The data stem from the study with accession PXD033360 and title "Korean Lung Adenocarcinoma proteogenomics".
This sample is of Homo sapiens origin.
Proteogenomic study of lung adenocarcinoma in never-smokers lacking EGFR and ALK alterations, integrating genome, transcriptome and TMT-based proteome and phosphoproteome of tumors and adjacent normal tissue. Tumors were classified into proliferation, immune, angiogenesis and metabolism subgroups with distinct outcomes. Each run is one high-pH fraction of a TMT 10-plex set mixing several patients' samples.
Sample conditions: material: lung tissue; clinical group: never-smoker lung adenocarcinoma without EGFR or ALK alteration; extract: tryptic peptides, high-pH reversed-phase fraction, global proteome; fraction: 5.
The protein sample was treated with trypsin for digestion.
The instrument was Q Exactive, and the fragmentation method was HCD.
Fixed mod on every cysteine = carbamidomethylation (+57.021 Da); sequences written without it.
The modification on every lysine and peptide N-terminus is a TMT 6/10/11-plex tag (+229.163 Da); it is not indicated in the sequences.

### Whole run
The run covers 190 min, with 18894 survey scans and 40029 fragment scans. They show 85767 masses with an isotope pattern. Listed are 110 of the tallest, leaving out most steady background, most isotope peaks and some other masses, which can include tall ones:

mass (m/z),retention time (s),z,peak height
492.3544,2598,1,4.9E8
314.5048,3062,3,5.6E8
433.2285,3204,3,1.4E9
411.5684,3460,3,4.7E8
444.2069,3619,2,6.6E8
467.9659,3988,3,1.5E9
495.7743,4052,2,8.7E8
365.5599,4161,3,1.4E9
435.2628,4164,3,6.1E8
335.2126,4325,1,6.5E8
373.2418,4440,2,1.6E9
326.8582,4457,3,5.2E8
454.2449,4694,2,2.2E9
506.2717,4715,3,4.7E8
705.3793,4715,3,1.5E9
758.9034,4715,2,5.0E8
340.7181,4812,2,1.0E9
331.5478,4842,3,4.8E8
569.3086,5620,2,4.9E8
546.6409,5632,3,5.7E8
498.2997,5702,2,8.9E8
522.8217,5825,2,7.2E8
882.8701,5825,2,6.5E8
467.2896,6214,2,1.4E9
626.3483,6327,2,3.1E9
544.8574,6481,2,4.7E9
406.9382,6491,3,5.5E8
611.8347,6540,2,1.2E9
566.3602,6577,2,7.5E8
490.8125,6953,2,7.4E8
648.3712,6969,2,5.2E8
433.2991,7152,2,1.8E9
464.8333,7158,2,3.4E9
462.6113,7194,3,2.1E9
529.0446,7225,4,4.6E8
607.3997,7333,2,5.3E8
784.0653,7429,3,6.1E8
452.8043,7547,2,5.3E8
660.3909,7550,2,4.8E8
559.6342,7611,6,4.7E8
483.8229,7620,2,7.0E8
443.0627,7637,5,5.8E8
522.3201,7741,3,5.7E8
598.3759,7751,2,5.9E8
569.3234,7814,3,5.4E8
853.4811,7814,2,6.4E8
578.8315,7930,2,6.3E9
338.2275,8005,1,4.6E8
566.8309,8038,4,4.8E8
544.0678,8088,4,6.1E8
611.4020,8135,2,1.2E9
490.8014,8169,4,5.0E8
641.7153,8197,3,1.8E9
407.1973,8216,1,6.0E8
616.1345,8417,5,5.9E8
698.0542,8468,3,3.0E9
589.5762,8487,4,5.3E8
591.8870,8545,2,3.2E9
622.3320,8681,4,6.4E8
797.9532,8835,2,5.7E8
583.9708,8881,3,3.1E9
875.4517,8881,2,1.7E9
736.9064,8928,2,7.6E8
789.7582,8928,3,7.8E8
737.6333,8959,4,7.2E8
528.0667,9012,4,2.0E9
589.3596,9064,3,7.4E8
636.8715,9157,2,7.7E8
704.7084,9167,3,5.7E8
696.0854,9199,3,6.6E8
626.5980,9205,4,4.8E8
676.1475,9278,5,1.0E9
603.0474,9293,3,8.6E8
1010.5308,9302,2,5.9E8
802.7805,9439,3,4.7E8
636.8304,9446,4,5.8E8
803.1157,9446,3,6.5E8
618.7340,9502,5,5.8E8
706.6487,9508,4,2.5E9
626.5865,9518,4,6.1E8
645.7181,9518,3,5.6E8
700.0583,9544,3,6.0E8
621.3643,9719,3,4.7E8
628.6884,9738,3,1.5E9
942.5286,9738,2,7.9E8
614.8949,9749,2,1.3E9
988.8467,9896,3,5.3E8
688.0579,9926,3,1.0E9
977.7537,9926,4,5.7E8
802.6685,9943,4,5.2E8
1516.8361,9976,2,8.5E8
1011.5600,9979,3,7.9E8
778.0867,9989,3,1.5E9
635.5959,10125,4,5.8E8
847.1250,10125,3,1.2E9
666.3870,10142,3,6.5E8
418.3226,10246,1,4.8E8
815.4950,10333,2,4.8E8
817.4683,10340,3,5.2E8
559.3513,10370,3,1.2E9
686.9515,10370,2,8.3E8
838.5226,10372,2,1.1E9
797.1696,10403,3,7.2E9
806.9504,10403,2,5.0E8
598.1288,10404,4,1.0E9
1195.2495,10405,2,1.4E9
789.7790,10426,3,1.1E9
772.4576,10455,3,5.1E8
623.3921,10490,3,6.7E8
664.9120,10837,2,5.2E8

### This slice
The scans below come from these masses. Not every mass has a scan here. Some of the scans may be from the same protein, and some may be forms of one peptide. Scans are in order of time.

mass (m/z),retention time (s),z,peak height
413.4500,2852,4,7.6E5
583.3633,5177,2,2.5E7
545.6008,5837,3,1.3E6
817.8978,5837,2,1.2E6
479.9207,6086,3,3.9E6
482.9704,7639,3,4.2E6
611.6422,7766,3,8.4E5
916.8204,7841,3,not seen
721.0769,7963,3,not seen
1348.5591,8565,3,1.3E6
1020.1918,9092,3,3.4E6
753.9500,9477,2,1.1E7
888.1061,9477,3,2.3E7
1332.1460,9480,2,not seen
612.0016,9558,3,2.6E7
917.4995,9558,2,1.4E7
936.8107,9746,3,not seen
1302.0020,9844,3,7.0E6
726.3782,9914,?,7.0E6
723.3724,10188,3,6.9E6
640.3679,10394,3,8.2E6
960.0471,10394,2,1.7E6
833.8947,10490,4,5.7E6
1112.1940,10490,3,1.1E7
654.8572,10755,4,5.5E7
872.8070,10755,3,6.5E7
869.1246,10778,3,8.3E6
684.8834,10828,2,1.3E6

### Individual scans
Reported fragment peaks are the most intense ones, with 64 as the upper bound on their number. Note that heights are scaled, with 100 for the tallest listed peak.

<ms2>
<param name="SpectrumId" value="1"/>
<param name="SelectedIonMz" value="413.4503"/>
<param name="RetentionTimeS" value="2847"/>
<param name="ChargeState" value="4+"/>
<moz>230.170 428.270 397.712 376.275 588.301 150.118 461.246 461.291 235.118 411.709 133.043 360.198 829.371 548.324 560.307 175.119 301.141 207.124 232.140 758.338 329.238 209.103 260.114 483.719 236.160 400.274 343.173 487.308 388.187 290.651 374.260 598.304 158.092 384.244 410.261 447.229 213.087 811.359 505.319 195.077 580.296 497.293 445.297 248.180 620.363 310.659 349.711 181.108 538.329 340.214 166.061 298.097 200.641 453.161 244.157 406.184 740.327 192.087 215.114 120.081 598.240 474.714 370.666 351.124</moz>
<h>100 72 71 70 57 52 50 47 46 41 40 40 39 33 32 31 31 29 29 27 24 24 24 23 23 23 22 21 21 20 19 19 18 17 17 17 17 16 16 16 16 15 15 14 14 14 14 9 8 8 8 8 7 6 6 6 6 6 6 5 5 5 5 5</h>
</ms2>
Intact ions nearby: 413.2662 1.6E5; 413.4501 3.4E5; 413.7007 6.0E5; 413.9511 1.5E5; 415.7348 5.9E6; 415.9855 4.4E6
Potential peptides:
1) PTCPHACHTQGR - secure
Protein: Tenascin (TNC, P24821)
Annotated peaks: 175.119 y1, 232.140 y2, 360.198 y3, 461.246 y4, 598.304 y5, 758.338 y6, 829.371 y7, 483.719 y8^2, 428.270 b2, 588.301 b3, 411.709 b5^2, 447.229 b6^2, 158.092 y1-17, 215.114 y2-17, 343.173 y3-17, 580.296 y5-18, 290.651 y5-18^2, 740.327 y6-18, 370.666 y6-18^2, 811.359 y7-18, 406.184 y7-18^2, 474.714 y8-18^2, 410.261 b2-18, 400.274 a2, 560.307 a3, 181.108 int HA-28, 207.124 int PH-28, 209.103 int HA, 235.118 int PH, 298.097 int CH, 133.043 imm(C(cam)), 230.170 whole tag

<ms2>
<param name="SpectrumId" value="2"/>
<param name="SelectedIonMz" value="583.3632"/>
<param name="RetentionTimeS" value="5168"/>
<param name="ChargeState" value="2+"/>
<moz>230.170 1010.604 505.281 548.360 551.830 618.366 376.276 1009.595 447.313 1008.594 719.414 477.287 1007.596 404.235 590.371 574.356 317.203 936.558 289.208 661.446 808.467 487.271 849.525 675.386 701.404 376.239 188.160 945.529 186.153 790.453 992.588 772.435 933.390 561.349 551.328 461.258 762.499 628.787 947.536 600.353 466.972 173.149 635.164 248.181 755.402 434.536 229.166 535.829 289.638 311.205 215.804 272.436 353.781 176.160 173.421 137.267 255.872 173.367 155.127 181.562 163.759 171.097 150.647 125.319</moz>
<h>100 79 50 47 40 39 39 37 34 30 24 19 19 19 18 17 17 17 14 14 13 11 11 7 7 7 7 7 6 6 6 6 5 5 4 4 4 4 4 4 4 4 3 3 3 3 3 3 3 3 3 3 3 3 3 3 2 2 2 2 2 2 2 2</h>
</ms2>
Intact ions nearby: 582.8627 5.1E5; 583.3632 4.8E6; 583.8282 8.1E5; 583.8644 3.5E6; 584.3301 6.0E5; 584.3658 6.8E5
Potential peptides:
1) SSTITAK - secure
Protein: Tenascin (TNC, P24821)
Annotated peaks: 376.276 y1, 447.313 y2, 548.360 y3, 661.446 y4, 762.499 y5, 849.525 y6, 317.203 b1, 404.235 b2, 505.281 b3, 618.366 b4, 719.414 b5, 790.453 b6, 487.271 b3-18, 600.353 b4-18, 701.404 b5-18, 772.435 b6-18, 289.208 a1, 376.239 a2, 477.287 a3, 590.371 a4, 574.356 precursor-18^2, 230.170 whole tag

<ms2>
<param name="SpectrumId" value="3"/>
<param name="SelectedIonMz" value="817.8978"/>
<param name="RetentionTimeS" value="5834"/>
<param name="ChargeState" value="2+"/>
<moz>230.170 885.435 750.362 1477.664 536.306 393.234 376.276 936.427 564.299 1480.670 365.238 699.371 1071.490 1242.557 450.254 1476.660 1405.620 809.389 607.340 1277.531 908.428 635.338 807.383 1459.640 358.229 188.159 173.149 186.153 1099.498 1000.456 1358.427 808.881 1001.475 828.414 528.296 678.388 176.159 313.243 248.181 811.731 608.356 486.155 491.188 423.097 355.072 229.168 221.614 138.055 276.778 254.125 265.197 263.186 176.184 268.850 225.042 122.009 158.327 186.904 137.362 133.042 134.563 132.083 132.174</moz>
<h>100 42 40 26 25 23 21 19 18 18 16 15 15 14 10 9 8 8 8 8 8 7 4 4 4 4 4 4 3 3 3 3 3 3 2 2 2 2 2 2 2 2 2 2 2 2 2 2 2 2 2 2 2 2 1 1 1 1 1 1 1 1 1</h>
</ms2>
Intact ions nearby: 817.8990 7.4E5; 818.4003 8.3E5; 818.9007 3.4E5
Potential peptides:
1) YGNADGEYCK - secure
Protein: 72 kDa type IV collagenase (MMP2, P08253)
Annotated peaks: 376.276 y1, 536.306 y2, 699.371 y3, 828.414 y4, 885.435 y5, 1000.456 y6, 1071.490 y7, 1242.557 y9, 393.234 b1, 450.254 b2, 564.299 b3, 635.338 b4, 750.362 b5, 807.383 b6, 936.427 b7, 1099.498 b8, 365.238 a1, 607.340 a4, 908.428 a7, 809.389 precursor-17^2, 133.042 imm(C(cam)), 230.170 whole tag

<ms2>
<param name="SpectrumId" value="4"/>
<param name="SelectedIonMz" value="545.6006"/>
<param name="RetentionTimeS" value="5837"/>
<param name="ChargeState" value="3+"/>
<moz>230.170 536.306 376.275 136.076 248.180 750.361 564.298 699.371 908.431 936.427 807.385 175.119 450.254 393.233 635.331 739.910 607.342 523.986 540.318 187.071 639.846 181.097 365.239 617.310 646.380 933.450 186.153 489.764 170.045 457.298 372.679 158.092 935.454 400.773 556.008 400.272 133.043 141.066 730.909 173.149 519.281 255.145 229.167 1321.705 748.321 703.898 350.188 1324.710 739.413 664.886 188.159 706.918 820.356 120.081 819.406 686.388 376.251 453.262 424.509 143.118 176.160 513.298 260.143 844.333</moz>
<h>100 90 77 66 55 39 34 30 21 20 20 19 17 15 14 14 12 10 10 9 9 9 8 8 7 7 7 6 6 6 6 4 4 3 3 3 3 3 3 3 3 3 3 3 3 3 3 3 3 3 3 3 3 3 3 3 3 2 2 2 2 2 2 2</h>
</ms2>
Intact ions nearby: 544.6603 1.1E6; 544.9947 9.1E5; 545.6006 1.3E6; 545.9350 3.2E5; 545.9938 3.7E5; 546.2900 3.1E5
The same neutral mass as scan 3, at another charge and at about the same time. Shared peaks include that scan's b3, b4, b5, b6, b7, y1, y2 and y3.
Potential peptides:
1) YGNADGEYCK - secure
Protein: 72 kDa type IV collagenase (MMP2, P08253)
Annotated peaks: 376.275 y1, 536.306 y2, 699.371 y3, 350.188 y3^2, 393.233 b1, 450.254 b2, 564.298 b3, 635.331 b4, 750.361 b5, 807.385 b6, 936.427 b7, 519.281 y2-17, 260.143 y2-17^2, 365.239 a1, 607.342 a4, 908.431 a7, 187.071 int AD, 133.043 imm(C(cam)), 136.076 imm(Y), 230.170 whole tag

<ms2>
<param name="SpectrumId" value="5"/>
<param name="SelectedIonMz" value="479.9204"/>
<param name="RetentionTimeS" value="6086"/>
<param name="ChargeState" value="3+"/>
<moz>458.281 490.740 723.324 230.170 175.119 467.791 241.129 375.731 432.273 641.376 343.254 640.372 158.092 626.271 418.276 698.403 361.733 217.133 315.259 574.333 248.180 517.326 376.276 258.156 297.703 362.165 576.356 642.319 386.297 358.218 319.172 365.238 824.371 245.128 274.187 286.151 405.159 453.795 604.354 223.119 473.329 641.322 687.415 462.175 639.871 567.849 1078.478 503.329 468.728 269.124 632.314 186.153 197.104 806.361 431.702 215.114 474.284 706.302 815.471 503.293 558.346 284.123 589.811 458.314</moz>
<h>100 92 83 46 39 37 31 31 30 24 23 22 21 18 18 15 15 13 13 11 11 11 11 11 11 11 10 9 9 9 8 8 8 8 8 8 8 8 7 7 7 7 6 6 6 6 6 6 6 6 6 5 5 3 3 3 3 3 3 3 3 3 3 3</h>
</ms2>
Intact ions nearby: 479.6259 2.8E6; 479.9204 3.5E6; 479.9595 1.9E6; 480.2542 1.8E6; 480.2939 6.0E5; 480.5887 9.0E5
Potential peptides:
1) LDTRPFCSGR - secure
Protein: Tenascin (TNC, P24821)
Annotated peaks: 175.119 y1, 319.172 y3, 626.271 y5, 723.324 y6, 362.165 y6^2, 490.740 y8^2, 343.254 b1, 458.281 b2, 358.218 b4^2, 158.092 y1-17, 215.114 y2-17, 462.175 y4-17, 706.302 y6-17, 431.702 y7-17^2, 1078.478 y9-17, 698.403 b4-17, 315.259 a1, 217.133 int PF-28, 245.128 int PF, 258.156 int TR, 405.159 int PFC, 230.170 whole tag

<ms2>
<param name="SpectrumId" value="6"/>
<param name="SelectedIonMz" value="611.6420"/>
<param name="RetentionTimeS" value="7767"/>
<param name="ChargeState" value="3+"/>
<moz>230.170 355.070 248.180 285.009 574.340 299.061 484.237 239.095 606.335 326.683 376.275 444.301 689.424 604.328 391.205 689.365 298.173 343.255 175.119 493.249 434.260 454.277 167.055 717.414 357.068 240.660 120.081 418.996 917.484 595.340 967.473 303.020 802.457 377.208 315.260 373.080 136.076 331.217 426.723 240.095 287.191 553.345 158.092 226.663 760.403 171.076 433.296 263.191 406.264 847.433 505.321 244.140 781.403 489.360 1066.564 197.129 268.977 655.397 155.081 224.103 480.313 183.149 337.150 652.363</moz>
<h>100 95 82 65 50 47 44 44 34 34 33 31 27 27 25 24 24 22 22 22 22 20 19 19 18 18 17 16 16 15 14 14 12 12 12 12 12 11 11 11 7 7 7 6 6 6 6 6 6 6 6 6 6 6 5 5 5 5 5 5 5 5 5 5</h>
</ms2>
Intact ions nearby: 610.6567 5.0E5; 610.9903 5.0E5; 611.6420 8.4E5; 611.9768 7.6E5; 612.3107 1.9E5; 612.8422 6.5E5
Potential peptides:
1) IHDGEADIM(ox)INFGR - secure
Protein: 72 kDa type IV collagenase (MMP2, P08253)
Annotated peaks: 175.119 y1, 493.249 y4, 606.335 y5, 343.255 b1, 480.313 b2, 240.660 b2^2, 595.340 b3, 298.173 b3^2, 652.363 b4, 326.683 b4^2, 781.403 b5, 391.205 b5^2, 426.723 b6^2, 967.473 b7, 484.237 b7^2, 158.092 y1-17, 802.457 y7-64, 917.484 y8-64, 315.260 a1, 120.081 imm(F), 230.170 whole tag

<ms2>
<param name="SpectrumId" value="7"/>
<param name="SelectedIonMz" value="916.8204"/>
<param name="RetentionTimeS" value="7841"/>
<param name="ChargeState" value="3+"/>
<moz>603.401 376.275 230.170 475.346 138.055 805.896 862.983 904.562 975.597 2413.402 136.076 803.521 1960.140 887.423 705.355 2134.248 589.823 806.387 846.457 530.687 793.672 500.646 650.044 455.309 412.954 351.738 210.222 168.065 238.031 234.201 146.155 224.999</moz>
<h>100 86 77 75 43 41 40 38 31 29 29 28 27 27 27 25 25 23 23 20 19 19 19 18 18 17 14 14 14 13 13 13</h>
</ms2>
Potential peptides:
1) RGFSVSVESACSNYATTVQVK - secure
Protein: LIM domain kinase 2 (LIMK2, P53671)
Annotated peaks: 376.275 y1, 475.346 y2, 603.401 y3, 351.738 y4^2, 803.521 y5, 904.562 y6, 975.597 y7, 589.823 b9^2, 705.355 b11^2, 805.896 b13^2, 887.423 b14^2, 846.457 b6-17, 136.076 imm(Y), 230.170 whole tag

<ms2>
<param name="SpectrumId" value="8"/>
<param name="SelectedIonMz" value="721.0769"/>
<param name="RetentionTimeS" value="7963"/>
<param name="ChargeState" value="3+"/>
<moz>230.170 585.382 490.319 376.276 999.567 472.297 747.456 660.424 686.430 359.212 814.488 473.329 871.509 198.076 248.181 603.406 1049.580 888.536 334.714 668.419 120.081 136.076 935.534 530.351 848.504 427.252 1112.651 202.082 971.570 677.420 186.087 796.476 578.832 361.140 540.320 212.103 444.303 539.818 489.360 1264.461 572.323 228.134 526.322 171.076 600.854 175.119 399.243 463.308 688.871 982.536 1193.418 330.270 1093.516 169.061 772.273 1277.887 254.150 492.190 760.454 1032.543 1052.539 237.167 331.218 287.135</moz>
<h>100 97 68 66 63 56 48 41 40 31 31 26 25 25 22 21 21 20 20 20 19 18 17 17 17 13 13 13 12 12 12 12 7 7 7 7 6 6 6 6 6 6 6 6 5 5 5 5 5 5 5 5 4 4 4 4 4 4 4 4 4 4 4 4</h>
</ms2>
Potential peptides:
1) EILTQGQINSTSGLNK - secure
Protein: Lysine-specific demethylase 9 (RSBN1, Q5VWQ0)
Annotated peaks: 376.276 y1, 490.319 y2, 603.406 y3, 660.424 y4, 747.456 y5, 848.504 y6, 935.534 y7, 1049.580 y8, 359.212 b1, 472.297 b2, 585.382 b3, 686.430 b4, 814.488 b5, 871.509 b6, 999.567 b7, 1112.651 b8, 1032.543 y8-17, 668.419 b4-18, 796.476 b5-18, 982.536 b7-17, 331.218 a1, 444.303 a2, 971.570 a7, 186.087 int QG, 202.082 int NS, 228.134 int IN, 287.135 int TQG, 230.170 whole tag

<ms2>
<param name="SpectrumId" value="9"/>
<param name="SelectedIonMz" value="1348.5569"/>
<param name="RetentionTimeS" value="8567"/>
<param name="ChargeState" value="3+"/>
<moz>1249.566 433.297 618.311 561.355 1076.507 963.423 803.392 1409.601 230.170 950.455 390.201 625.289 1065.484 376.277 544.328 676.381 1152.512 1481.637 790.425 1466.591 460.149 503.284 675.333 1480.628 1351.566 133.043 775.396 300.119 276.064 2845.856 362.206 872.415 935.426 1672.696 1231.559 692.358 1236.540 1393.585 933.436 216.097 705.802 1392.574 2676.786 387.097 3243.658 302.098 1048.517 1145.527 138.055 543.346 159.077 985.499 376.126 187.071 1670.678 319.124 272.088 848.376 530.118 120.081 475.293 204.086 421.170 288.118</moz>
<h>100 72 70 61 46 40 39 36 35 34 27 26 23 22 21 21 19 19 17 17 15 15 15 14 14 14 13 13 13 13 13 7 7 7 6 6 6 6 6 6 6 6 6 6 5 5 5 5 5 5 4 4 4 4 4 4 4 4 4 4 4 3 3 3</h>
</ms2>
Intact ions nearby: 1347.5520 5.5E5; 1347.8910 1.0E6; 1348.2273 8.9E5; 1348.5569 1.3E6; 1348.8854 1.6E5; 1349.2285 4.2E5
Potential peptides:
1) CIDGQCICDDGFTGEDCSQLACPSDCNDQGK picked at isotope +3 - probable
Protein: Tenascin (TNC, P24821)
Annotated peaks: 376.277 y1, 433.297 y2, 561.355 y3, 676.381 y4, 790.425 y5, 950.455 y6, 1065.484 y7, 1152.512 y8, 1249.566 y9, 625.289 y9^2, 1409.601 y10, 1480.628 y11, 390.201 b1, 503.284 b2, 618.311 b3, 675.333 b4, 803.392 b5, 963.423 b6, 1076.507 b7, 1236.540 b8, 1351.566 b9, 1466.591 b10, 1670.678 b12, 543.346 y3-18, 544.328 y3-17, 933.436 y6-17, 1231.559 y9-18, 1392.574 y10-17, 362.206 a1, 475.293 a2, 775.396 a5, 935.426 a6, 1048.517 a7, 159.077 int TG, 187.071 int GE, 216.097 int SQ, 276.064 int CD, 288.118 int TGE, 300.119 int PSD, 302.098 int GED, 376.126 int CSQ, 421.170 int DGFT, 460.149 int CPSD, 120.081 imm(F), 133.043 imm(C(cam)), 230.170 whole tag, 1393.585 y10-17 isotope, 1481.637 y11 isotope

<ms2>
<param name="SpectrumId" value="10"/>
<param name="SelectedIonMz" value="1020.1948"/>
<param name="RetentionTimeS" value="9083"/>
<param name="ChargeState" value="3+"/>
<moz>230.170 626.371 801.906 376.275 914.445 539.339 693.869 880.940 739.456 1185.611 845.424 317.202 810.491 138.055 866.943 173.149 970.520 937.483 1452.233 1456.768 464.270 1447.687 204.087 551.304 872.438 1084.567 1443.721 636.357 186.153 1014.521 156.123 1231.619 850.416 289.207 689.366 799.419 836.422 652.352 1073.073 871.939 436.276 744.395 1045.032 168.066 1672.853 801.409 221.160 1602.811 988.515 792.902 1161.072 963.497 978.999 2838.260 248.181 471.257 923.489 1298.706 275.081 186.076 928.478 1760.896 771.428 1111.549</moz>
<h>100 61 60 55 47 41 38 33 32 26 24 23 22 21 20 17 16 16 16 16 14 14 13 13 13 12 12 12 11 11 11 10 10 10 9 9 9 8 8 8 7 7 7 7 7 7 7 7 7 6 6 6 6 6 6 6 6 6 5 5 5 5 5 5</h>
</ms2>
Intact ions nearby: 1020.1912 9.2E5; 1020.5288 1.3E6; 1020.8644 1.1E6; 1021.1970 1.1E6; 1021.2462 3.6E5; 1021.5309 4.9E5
Potential peptides:
1) SFSTFDKDTDSAITNCALSYK - secure
Protein: Tenascin (TNC, P24821)
Annotated peaks: 376.275 y1, 539.339 y2, 626.371 y3, 739.456 y4, 810.491 y5, 970.520 y6, 1084.567 y7, 1185.611 y8, 1298.706 y9, 1456.768 y11, 1672.853 y13, 1073.073 y15^2, 317.202 b1, 464.270 b2, 551.304 b3, 652.352 b4, 799.419 b5, 914.445 b6, 636.357 b7^2, 693.869 b8^2, 744.395 b9^2, 1602.811 b10, 801.906 b10^2, 845.424 b11^2, 880.940 b12^2, 937.483 b13^2, 1045.032 b15^2, 792.902 b10-18^2, 836.422 b11-18^2, 871.939 b12-18^2, 872.438 b12-17^2, 928.478 b13-18^2, 978.999 b14-18^2, 289.207 a1, 436.276 a2, 771.428 a5, 1014.521 precursor-17^3, 275.081 int NC, 689.366 int DKDT, 230.170 whole tag

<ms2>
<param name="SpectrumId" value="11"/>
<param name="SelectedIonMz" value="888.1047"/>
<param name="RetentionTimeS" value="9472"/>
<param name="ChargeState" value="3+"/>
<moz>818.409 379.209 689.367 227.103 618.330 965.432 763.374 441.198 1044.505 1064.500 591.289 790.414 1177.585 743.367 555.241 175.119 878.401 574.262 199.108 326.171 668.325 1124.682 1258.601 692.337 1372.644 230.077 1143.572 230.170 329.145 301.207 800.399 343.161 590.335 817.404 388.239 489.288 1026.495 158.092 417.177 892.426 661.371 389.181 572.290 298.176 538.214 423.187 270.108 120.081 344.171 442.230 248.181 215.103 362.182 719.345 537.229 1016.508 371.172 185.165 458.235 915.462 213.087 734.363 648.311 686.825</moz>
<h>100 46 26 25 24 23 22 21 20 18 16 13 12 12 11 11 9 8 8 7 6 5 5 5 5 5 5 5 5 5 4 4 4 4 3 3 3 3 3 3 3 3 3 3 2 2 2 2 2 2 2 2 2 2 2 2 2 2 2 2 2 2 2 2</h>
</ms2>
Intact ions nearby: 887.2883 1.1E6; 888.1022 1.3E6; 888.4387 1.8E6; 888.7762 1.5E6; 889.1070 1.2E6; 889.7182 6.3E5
Potential peptides:
1) ASTEAEPEVDNLLVSDATPDGFR - secure
Protein: a variant or close relative of Tenascin (TNC, P24821)
Annotated peaks: 175.119 y1, 379.209 y3, 591.289 y5, 692.337 y6, 763.374 y7, 878.401 y8, 965.432 y9, 1064.500 y10, 1177.585 y11, 301.207 b1, 388.239 b2, 489.288 b3, 618.330 b4, 689.367 b5, 818.409 b6, 915.462 b7, 1044.505 b8, 1143.572 b9, 1258.601 b10, 1372.644 b11, 158.092 y1-17, 362.182 y3-17, 574.262 y5-17, 800.399 b6-18, 1026.495 b8-18, 590.335 a4, 661.371 a5, 790.414 a6, 1016.508 a8, 199.108 int TP, 213.087 int PD, 215.103 int VD, 227.103 int EP, 230.077 int DN, 270.108 int PDG, 326.171 int PEV, 329.145 int VDN, 343.161 int DNL, 417.177 int PDGF, 441.198 int PEVD, 442.230 int VDNL, 555.241 int PEVDN, 668.325 int PEVDNL, 120.081 imm(F), 230.170 whole tag

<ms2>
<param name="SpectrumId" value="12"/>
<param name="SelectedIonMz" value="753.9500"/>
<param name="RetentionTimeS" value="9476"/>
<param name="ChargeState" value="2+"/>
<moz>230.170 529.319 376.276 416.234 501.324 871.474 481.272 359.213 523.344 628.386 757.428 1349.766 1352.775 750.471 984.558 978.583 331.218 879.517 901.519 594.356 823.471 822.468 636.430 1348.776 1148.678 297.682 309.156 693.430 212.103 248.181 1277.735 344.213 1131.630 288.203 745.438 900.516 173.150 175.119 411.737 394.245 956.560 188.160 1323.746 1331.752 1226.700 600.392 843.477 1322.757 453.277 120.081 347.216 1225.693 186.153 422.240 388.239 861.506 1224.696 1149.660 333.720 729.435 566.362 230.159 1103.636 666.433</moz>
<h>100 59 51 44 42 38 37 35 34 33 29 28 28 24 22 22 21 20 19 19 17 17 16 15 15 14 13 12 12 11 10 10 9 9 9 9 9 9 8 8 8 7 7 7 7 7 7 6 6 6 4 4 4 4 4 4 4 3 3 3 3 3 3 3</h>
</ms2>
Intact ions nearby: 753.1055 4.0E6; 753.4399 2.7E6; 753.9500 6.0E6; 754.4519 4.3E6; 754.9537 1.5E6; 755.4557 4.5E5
Potential peptides:
1) EGIVENLFK - secure
Protein: DDB1- and CUL4-associated factor 1 (DCAF1, Q9Y4B6)
Annotated peaks: 376.276 y1, 523.344 y2, 636.430 y3, 750.471 y4, 879.517 y5, 978.583 y6, 1148.678 y8, 359.213 b1, 416.234 b2, 529.319 b3, 628.386 b4, 757.428 b5, 871.474 b6, 984.558 b7, 1131.630 b8, 861.506 y5-18, 331.218 a1, 388.239 a2, 501.324 a3, 600.392 a4, 729.435 a5, 843.477 a6, 956.560 a7, 1103.636 a8, 745.438 precursor-17^2, 120.081 imm(F), 230.170 whole tag
Likely co-fragmented peptide: NHLVEIPPNLPSSLVELR [z=3] - 175.119 y1, 288.203 y2, 481.272 b2, 594.356 b3, 693.430 b4, 822.468 b5, 900.516 y8, 1224.696 y11

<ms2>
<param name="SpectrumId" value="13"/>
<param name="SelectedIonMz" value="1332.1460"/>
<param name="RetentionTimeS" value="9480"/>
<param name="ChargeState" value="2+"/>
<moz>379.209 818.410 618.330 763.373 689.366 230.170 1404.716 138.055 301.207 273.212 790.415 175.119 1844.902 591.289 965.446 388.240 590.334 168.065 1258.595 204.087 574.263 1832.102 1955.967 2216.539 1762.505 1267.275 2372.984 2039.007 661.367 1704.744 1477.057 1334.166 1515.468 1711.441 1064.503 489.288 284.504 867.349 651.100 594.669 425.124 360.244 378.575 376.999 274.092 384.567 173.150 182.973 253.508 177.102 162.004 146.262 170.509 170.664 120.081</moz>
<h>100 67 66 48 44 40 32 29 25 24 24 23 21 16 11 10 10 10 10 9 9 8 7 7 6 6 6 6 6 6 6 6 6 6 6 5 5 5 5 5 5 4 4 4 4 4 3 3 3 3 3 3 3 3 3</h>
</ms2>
Potential peptides:
1) ASTEAEPEVDNLLVSDATPDGFR picked at isotope +1 - probable
Protein: a variant or close relative of Tenascin (TNC, P24821)
Annotated peaks: 175.119 y1, 379.209 y3, 591.289 y5, 763.373 y7, 1064.503 y10, 1404.716 y13, 1844.902 y17, 301.207 b1, 388.240 b2, 489.288 b3, 618.330 b4, 689.366 b5, 818.410 b6, 1258.595 b10, 574.263 y5-17, 273.212 a1, 360.244 a2, 590.334 a4, 661.367 a5, 790.415 a6, 120.081 imm(F), 230.170 whole tag

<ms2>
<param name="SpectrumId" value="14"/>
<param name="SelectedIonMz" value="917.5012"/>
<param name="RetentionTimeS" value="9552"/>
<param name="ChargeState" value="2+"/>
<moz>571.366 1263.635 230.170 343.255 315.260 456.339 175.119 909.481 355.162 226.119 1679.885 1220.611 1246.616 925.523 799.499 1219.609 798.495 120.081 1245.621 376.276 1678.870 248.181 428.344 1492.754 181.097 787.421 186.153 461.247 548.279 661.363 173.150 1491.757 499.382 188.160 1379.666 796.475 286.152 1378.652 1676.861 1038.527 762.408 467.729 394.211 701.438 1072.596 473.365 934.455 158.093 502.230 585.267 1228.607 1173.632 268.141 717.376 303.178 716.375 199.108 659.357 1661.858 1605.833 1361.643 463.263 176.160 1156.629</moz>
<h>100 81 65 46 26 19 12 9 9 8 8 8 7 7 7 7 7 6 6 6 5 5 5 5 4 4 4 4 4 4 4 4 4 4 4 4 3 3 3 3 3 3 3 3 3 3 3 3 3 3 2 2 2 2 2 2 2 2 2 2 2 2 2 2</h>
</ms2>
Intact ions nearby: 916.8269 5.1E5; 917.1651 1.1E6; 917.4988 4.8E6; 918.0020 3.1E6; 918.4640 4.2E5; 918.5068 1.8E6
Potential peptides:
1) LLDPQEFTLSGTQR - secure
Protein: Tenascin (TNC, P24821)
Annotated peaks: 175.119 y1, 303.178 y2, 461.247 y4, 548.279 y5, 661.363 y6, 762.408 y7, 909.481 y8, 1038.527 y9, 1263.635 y11, 1378.652 y12, 1491.757 y13, 343.255 b1, 456.339 b2, 571.366 b3, 796.475 b5, 925.523 b6, 1072.596 b7, 1173.632 b8, 158.093 y1-17, 286.152 y2-17, 1245.621 y11-18, 1246.616 y11-17, 1361.643 y12-17, 315.260 a1, 428.344 a2, 226.119 int PQ, 355.162 int PQE, 502.230 int PQEF, 120.081 imm(F), 230.170 whole tag, 1379.666 y12 isotope, 1492.754 y13 isotope

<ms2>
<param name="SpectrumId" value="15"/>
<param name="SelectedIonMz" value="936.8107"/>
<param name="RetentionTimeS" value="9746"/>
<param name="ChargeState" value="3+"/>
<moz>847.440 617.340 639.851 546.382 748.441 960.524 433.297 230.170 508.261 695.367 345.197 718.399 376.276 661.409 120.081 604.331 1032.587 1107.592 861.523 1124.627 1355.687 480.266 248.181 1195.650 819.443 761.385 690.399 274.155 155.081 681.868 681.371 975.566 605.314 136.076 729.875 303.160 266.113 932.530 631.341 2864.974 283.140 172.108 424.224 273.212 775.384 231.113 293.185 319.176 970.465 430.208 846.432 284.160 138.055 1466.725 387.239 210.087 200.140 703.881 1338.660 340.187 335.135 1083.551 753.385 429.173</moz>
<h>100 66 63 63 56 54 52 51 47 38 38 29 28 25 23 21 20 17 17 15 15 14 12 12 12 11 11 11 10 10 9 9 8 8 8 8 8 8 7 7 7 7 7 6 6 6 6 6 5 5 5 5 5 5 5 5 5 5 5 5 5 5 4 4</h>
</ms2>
Potential peptides:
1) DYPLELFM(ox)AQCYGNISDLGK - probable
Protein: 2-oxoisovalerate dehydrogenase subunit alpha, mitochondrial (BCKDHA, P12694)
Annotated peaks: 376.276 y1, 433.297 y2, 546.382 y3, 661.409 y4, 748.441 y5, 861.523 y6, 975.566 y7, 1032.587 y8, 1195.650 y9, 1355.687 y10, 345.197 b1, 508.261 b2, 605.314 b3, 718.399 b4, 847.440 b5, 960.524 b6, 1107.592 b7, 1338.660 y10-17, 1466.725 y11-17, 480.266 a2, 690.399 a4, 819.443 a5, 932.530 a6, 335.135 int YGN, 340.187 int PLE, 120.081 imm(F), 136.076 imm(Y), 230.170 whole tag

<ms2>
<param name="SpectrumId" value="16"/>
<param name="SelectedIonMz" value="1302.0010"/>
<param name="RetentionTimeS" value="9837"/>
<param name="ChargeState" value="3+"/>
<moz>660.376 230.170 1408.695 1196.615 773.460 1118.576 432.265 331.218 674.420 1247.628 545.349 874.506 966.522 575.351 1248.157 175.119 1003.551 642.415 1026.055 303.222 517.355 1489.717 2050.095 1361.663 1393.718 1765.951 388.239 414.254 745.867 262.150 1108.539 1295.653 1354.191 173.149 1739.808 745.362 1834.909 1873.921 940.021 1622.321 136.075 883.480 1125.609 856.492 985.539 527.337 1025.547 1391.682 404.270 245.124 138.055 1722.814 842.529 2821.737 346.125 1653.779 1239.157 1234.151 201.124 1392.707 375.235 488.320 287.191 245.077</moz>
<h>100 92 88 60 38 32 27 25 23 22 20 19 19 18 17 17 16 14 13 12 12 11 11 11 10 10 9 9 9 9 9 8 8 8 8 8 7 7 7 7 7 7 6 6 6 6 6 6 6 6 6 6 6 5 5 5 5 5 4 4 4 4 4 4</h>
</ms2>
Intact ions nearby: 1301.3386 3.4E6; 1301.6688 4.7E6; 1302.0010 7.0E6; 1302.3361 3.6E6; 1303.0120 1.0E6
Potential peptides:
1) TTIDLTEDENQYSIGNLKPDTEYEVSLISR picked at isotope +2 - favoured
2) TTIDLTEDENQYSIGN(deam)LKPDTEYEVSLISR picked at isotope +1 - outside chance
Protein: Tenascin (TNC, P24821)
Annotated peaks (top candidate): 175.119 y1, 262.150 y2, 375.235 y3, 488.320 y4, 575.351 y5, 674.420 y6, 966.522 y8, 1196.615 y10, 1408.695 y12, 1765.951 y13, 883.480 y13^2, 940.021 y14^2, 2050.095 y16, 1025.547 y16^2, 1125.609 y18^2, 1392.707 y22^2, 331.218 b1, 432.265 b2, 545.349 b3, 660.376 b4, 773.460 b5, 874.506 b6, 1003.551 b7, 1118.576 b8, 1247.628 b9, 1361.663 b10, 1489.717 b11, 1739.808 b13, 245.124 y2-17, 414.254 b2-18, 527.337 b3-18, 856.492 b6-18, 985.539 b7-18, 303.222 a1, 404.270 a2, 517.355 a3, 1295.653 precursor-17^3, 201.124 int SI, 245.077 int ED, 346.125 int TED, 642.415 int GNLK, 136.075 imm(Y), 230.170 whole tag, 1026.055 y16^2 isotope

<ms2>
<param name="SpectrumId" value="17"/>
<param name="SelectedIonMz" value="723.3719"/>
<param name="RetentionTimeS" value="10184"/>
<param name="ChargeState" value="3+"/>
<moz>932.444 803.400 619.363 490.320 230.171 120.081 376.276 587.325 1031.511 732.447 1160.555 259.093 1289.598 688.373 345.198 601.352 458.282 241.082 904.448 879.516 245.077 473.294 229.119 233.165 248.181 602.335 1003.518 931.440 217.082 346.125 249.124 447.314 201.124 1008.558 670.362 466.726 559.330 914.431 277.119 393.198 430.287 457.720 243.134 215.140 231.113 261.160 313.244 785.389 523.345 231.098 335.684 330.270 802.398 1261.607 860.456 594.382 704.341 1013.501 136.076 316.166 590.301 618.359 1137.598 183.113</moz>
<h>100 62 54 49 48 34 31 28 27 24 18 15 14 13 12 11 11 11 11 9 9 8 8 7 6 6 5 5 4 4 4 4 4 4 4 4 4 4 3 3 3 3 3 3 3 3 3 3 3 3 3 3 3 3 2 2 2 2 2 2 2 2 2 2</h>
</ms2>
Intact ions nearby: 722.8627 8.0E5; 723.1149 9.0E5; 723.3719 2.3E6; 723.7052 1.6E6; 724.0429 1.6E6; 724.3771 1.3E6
Potential peptides:
1) DLETDEVEEFLENK - secure
Protein: Transcription regulator protein BACH1 (BACH1, O14867)
Annotated peaks: 376.276 y1, 490.320 y2, 619.363 y3, 732.447 y4, 879.516 y5, 1008.558 y6, 1137.598 y7, 345.198 b1, 458.282 b2, 587.325 b3, 688.373 b4, 803.400 b5, 932.444 b6, 1031.511 b7, 1160.555 b8, 1289.598 b9, 473.294 y2-17, 601.352 y3-18, 602.335 y3-17, 670.362 b4-18, 785.389 b5-18, 914.431 b6-18, 1013.501 b7-18, 430.287 a2, 559.330 a3, 904.448 a6, 1003.518 a7, 1261.607 a9, 201.124 int EV-28, 215.140 int LE-28, 217.082 int TD, 229.119 int EV, 231.098 int ET, 233.165 int FL-28, 241.082 int EE-18, 243.134 int LE, 245.077 int DE, 249.124 int EF-28, 259.093 int EE, 261.160 int FL, 277.119 int EF, 346.125 int ETD, 120.081 imm(F), 230.171 whole tag

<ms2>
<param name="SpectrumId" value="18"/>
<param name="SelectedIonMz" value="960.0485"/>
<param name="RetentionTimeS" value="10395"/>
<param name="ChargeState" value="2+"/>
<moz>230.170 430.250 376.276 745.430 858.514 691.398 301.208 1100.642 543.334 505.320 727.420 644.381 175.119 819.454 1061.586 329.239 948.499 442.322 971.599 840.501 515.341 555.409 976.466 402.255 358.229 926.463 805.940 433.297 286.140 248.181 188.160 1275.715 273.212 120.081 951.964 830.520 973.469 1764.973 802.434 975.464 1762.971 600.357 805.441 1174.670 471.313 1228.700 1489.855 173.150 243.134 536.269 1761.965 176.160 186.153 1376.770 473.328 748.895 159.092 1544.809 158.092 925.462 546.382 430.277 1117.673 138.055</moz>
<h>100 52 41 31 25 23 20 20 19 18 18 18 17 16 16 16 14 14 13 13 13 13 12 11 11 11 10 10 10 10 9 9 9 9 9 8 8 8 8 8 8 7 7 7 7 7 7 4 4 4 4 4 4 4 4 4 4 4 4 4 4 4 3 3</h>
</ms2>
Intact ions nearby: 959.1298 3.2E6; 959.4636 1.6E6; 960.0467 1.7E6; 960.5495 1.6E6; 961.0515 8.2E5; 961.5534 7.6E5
Potential peptides:
1) AELTTLLEQWEK - secure
Protein: DDB1- and CUL4-associated factor 1 (DCAF1, Q9Y4B6)
Annotated peaks: 376.276 y1, 505.320 y2, 691.398 y3, 819.454 y4, 948.499 y5, 1061.586 y6, 1174.670 y7, 1275.715 y8, 1376.770 y9, 1489.855 y10, 301.208 b1, 430.250 b2, 543.334 b3, 644.381 b4, 745.430 b5, 858.514 b6, 971.599 b7, 1100.642 b8, 1228.700 b9, 802.434 y4-17, 727.420 b5-18, 840.501 b6-18, 273.212 a1, 402.255 a2, 515.341 a3, 830.520 a6, 243.134 int EL, 159.092 imm(W), 230.170 whole tag

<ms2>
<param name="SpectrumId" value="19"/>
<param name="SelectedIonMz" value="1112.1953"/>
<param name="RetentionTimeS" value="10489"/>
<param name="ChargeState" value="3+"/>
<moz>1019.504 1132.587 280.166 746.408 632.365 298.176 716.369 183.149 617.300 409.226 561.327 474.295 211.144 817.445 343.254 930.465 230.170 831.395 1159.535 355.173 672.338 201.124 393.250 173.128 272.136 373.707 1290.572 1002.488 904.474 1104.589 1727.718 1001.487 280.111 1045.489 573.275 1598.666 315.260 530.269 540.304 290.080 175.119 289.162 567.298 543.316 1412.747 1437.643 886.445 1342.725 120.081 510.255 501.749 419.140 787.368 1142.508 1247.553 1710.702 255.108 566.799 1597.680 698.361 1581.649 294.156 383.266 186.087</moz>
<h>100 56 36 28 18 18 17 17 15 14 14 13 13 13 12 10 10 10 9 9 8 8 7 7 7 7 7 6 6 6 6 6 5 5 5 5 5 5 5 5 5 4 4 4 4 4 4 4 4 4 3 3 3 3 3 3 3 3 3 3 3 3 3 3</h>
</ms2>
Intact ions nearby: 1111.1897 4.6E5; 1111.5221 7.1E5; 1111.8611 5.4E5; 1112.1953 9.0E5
Potential peptides:
1) LMSANASDLPLSIECFM(ox)NDVDVSGTMNR picked at isotope +2 - favoured
2) LMSANASDLPLSIECFMNDVDVSGTM(ox)NR picked at isotope +2 - outside chance
Protein: Heat shock 70 kDa protein 4 (HSPA4, P34932)
Annotated peaks (top candidate): 175.119 y1, 289.162 y2, 343.254 b1, 474.295 b2, 561.327 b3, 632.365 b4, 746.408 b5, 817.445 b6, 904.474 b7, 1019.504 b8, 1132.587 b9, 1342.725 b11, 272.136 y2-17, 1290.572 y12-64, 1437.643 y13-64, 1597.680 y14-64, 543.316 b3-18, 1001.487 b8-18, 315.260 a1, 1104.589 a9, 173.128 int LS-28, 183.149 int LP-28, 186.087 int AN, 201.124 int LS, 211.144 int LP, 280.166 int PLS-18, 290.080 int EC, 298.176 int PLS, 540.304 int PLSIE, 120.081 imm(F), 230.170 whole tag, 1002.488 b8-18 isotope

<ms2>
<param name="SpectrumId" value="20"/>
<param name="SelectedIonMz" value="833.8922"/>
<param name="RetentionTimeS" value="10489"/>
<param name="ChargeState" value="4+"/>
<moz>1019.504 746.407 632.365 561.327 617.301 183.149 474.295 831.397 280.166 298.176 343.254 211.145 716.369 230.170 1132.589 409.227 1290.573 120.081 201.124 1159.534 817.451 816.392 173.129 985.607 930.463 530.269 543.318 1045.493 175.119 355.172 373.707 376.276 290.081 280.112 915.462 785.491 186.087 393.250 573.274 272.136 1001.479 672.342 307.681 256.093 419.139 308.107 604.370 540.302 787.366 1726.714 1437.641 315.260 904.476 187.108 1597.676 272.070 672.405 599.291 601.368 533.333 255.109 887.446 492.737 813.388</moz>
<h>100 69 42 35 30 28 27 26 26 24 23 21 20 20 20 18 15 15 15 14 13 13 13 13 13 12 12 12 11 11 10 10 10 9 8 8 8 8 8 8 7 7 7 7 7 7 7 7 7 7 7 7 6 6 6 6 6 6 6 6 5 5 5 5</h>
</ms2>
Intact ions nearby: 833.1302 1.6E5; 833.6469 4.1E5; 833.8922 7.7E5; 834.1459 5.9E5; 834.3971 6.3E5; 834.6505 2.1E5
Potential peptides:
1) LMSANASDLPLSIECFM(ox)NDVDVSGTMNR - uncertain
2) LMSANASDLPLSIECFMNDVDVSGTM(ox)NR - uncertain
Protein: Heat shock 70 kDa protein 4 (HSPA4, P34932)
Annotated peaks (top candidate): 175.119 y1, 343.254 b1, 474.295 b2, 561.327 b3, 632.365 b4, 746.407 b5, 817.451 b6, 904.476 b7, 1019.504 b8, 1132.589 b9, 272.136 y2-17, 1290.573 y12-64, 1437.641 y13-64, 1597.676 y14-64, 1726.714 y15-64, 543.318 b3-18, 887.446 b7-17, 315.260 a1, 533.333 a3, 604.370 a4, 173.129 int LS-28, 183.149 int LP-28, 186.087 int AN, 187.108 int VS, 201.124 int LS, 211.145 int LP, 272.070 int EC-18, 280.112 int CF-28, 280.166 int PLS-18, 290.081 int EC, 298.176 int PLS, 308.107 int CF, 540.302 int PLSIE, 120.081 imm(F), 230.170 whole tag

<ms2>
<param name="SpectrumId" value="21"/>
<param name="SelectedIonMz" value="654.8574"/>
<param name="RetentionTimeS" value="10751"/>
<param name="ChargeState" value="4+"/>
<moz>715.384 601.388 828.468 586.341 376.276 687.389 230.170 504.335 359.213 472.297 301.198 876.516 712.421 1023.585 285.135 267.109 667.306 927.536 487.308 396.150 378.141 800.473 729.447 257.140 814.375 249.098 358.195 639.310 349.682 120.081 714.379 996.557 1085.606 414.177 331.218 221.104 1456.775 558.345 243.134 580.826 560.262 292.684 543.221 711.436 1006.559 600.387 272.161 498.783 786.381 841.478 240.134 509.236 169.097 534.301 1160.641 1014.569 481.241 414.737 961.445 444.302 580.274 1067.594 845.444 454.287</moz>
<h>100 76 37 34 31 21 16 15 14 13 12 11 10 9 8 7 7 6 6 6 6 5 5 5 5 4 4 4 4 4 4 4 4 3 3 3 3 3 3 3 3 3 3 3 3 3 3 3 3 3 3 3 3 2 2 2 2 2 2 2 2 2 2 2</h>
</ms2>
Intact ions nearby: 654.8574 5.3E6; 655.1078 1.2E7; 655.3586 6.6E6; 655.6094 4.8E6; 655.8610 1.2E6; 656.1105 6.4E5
Potential peptides:
1) ELNELVSAIEEHFFQPQK - secure
Protein: Phosphopentomutase (PGM2, Q96G03)
Annotated peaks: 376.276 y1, 504.335 y2, 601.388 y3, 301.198 y3^2, 729.447 y4, 876.516 y5, 1023.585 y6, 1160.641 y7, 580.826 y7^2, 845.444 y12^2, 359.213 b1, 472.297 b2, 586.341 b3, 715.384 b4, 828.468 b5, 927.536 b6, 1014.569 b7, 1085.606 b8, 1456.775 b11, 487.308 y2-17, 292.684 y3-17^2, 711.436 y4-18, 712.421 y4-17, 1006.559 y6-17, 454.287 b2-18, 996.557 b7-18, 1067.594 b8-18, 331.218 a1, 444.302 a2, 558.345 a3, 687.389 a4, 800.473 a5, 243.134 int EL, 249.098 int EH-18, 257.140 int HF-28, 267.109 int EH, 272.161 int SAI, 285.135 int HF, 378.141 int EEH-18, 396.150 int EEH, 414.177 int EHF, 509.236 int IEEH, 543.221 int EEHF, 560.262 int HFFQ, 120.081 imm(F), 230.170 whole tag

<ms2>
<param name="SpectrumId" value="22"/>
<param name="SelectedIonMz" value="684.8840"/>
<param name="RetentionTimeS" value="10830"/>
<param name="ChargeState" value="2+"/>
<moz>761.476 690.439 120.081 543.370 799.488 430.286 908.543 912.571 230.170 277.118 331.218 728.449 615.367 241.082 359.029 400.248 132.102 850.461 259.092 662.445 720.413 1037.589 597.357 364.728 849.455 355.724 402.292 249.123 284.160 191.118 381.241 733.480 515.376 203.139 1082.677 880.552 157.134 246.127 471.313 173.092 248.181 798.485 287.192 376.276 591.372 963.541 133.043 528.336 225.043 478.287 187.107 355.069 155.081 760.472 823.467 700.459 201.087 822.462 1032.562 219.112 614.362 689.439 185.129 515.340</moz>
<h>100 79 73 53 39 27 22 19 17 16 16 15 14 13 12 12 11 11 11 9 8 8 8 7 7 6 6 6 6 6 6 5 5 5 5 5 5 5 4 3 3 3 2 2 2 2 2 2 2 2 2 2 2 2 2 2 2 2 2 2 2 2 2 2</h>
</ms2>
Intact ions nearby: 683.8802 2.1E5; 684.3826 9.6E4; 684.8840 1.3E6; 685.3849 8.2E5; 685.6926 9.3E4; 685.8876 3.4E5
Potential peptides:
1) TVLFAFEEAI - secure
Protein: Phosphopentomutase (PGM2, Q96G03)
Annotated peaks: 132.102 y1, 203.139 y2, 331.218 b1, 430.286 b2, 543.370 b3, 690.439 b4, 761.476 b5, 908.543 b6, 1037.589 b7, 185.129 y2-18, 402.292 a2, 515.376 a3, 662.445 a4, 733.480 a5, 880.552 a6, 173.092 int EA-28, 191.118 int FA-28, 201.087 int EA, 219.112 int FA, 241.082 int EE-18, 249.123 int FE-28, 259.092 int EE, 277.118 int FE, 120.081 imm(F), 230.170 whole tag

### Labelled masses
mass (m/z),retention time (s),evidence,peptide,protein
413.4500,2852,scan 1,PTCPHACHTQGR,TNC
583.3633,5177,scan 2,SSTITAK,TNC
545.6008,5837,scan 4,YGNADGEYCK,MMP2
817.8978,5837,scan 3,YGNADGEYCK,MMP2
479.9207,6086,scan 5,LDTRPFCSGR,TNC
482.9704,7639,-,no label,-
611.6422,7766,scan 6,IHDGEADIM(ox)INFGR,MMP2
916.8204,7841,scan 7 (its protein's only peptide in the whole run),RGFSVSVESACSNYATTVQVK,LIMK2 (rests on one peptide)
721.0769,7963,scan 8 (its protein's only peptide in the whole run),EILTQGQINSTSGLNK,RSBN1 (rests on one peptide)
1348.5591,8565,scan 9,CIDGQCICDDGFTGEDCSQLACPSDCNDQGK picked at isotope +3,TNC
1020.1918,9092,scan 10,SFSTFDKDTDSAITNCALSYK,TNC
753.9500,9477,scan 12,EGIVENLFK,DCAF1
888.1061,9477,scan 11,ASTEAEPEVDNLLVSDATPDGFR,a variant or close relative of TNC
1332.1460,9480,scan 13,ASTEAEPEVDNLLVSDATPDGFR picked at isotope +1,a variant or close relative of TNC
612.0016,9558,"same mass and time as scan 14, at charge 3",LLDPQEFTLSGTQR,TNC
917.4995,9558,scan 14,LLDPQEFTLSGTQR,TNC
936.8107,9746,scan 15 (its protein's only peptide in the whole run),DYPLELFM(ox)AQCYGNISDLGK,BCKDHA (rests on one peptide)
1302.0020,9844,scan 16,TTIDLTEDENQYSIGNLKPDTEYEVSLISR picked at isotope +2 (uncertain),TNC
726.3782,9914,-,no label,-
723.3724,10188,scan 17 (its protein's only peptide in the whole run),DLETDEVEEFLENK,BACH1 (rests on one peptide)
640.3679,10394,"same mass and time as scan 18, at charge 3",AELTTLLEQWEK,DCAF1
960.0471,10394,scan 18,AELTTLLEQWEK,DCAF1
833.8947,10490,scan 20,LMSANASDLPLSIECFM(ox)NDVDVSGTMNR (site uncertain),HSPA4
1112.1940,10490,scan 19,LMSANASDLPLSIECFM(ox)NDVDVSGTMNR picked at isotope +2 (site uncertain),HSPA4
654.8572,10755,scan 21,ELNELVSAIEEHFFQPQK,PGM2
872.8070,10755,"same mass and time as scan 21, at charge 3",ELNELVSAIEEHFFQPQK,PGM2
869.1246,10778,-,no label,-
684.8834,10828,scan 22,TVLFAFEEAI,PGM2

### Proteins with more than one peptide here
- Scans 1, 2, 5, 9, 10, 11, 13, 14 and 16: 8 peptides of Tenascin (TNC, P24821) or of its close relatives.
- Scans 3, 4 and 6: 2 peptides of 72 kDa type IV collagenase (MMP2, P08253). These scans cover residues 162-175 and 225-234 of its 660 residues.
- Scans 12 and 18: 2 peptides of DDB1- and CUL4-associated factor 1 (DCAF1, Q9Y4B6). These scans cover residues 12-23 and 126-134 of its 1507 residues.
- Scans 21 and 22: 2 peptides of Phosphopentomutase (PGM2, Q96G03). These scans cover residues 418-427 and 587-604 of its 612 residues.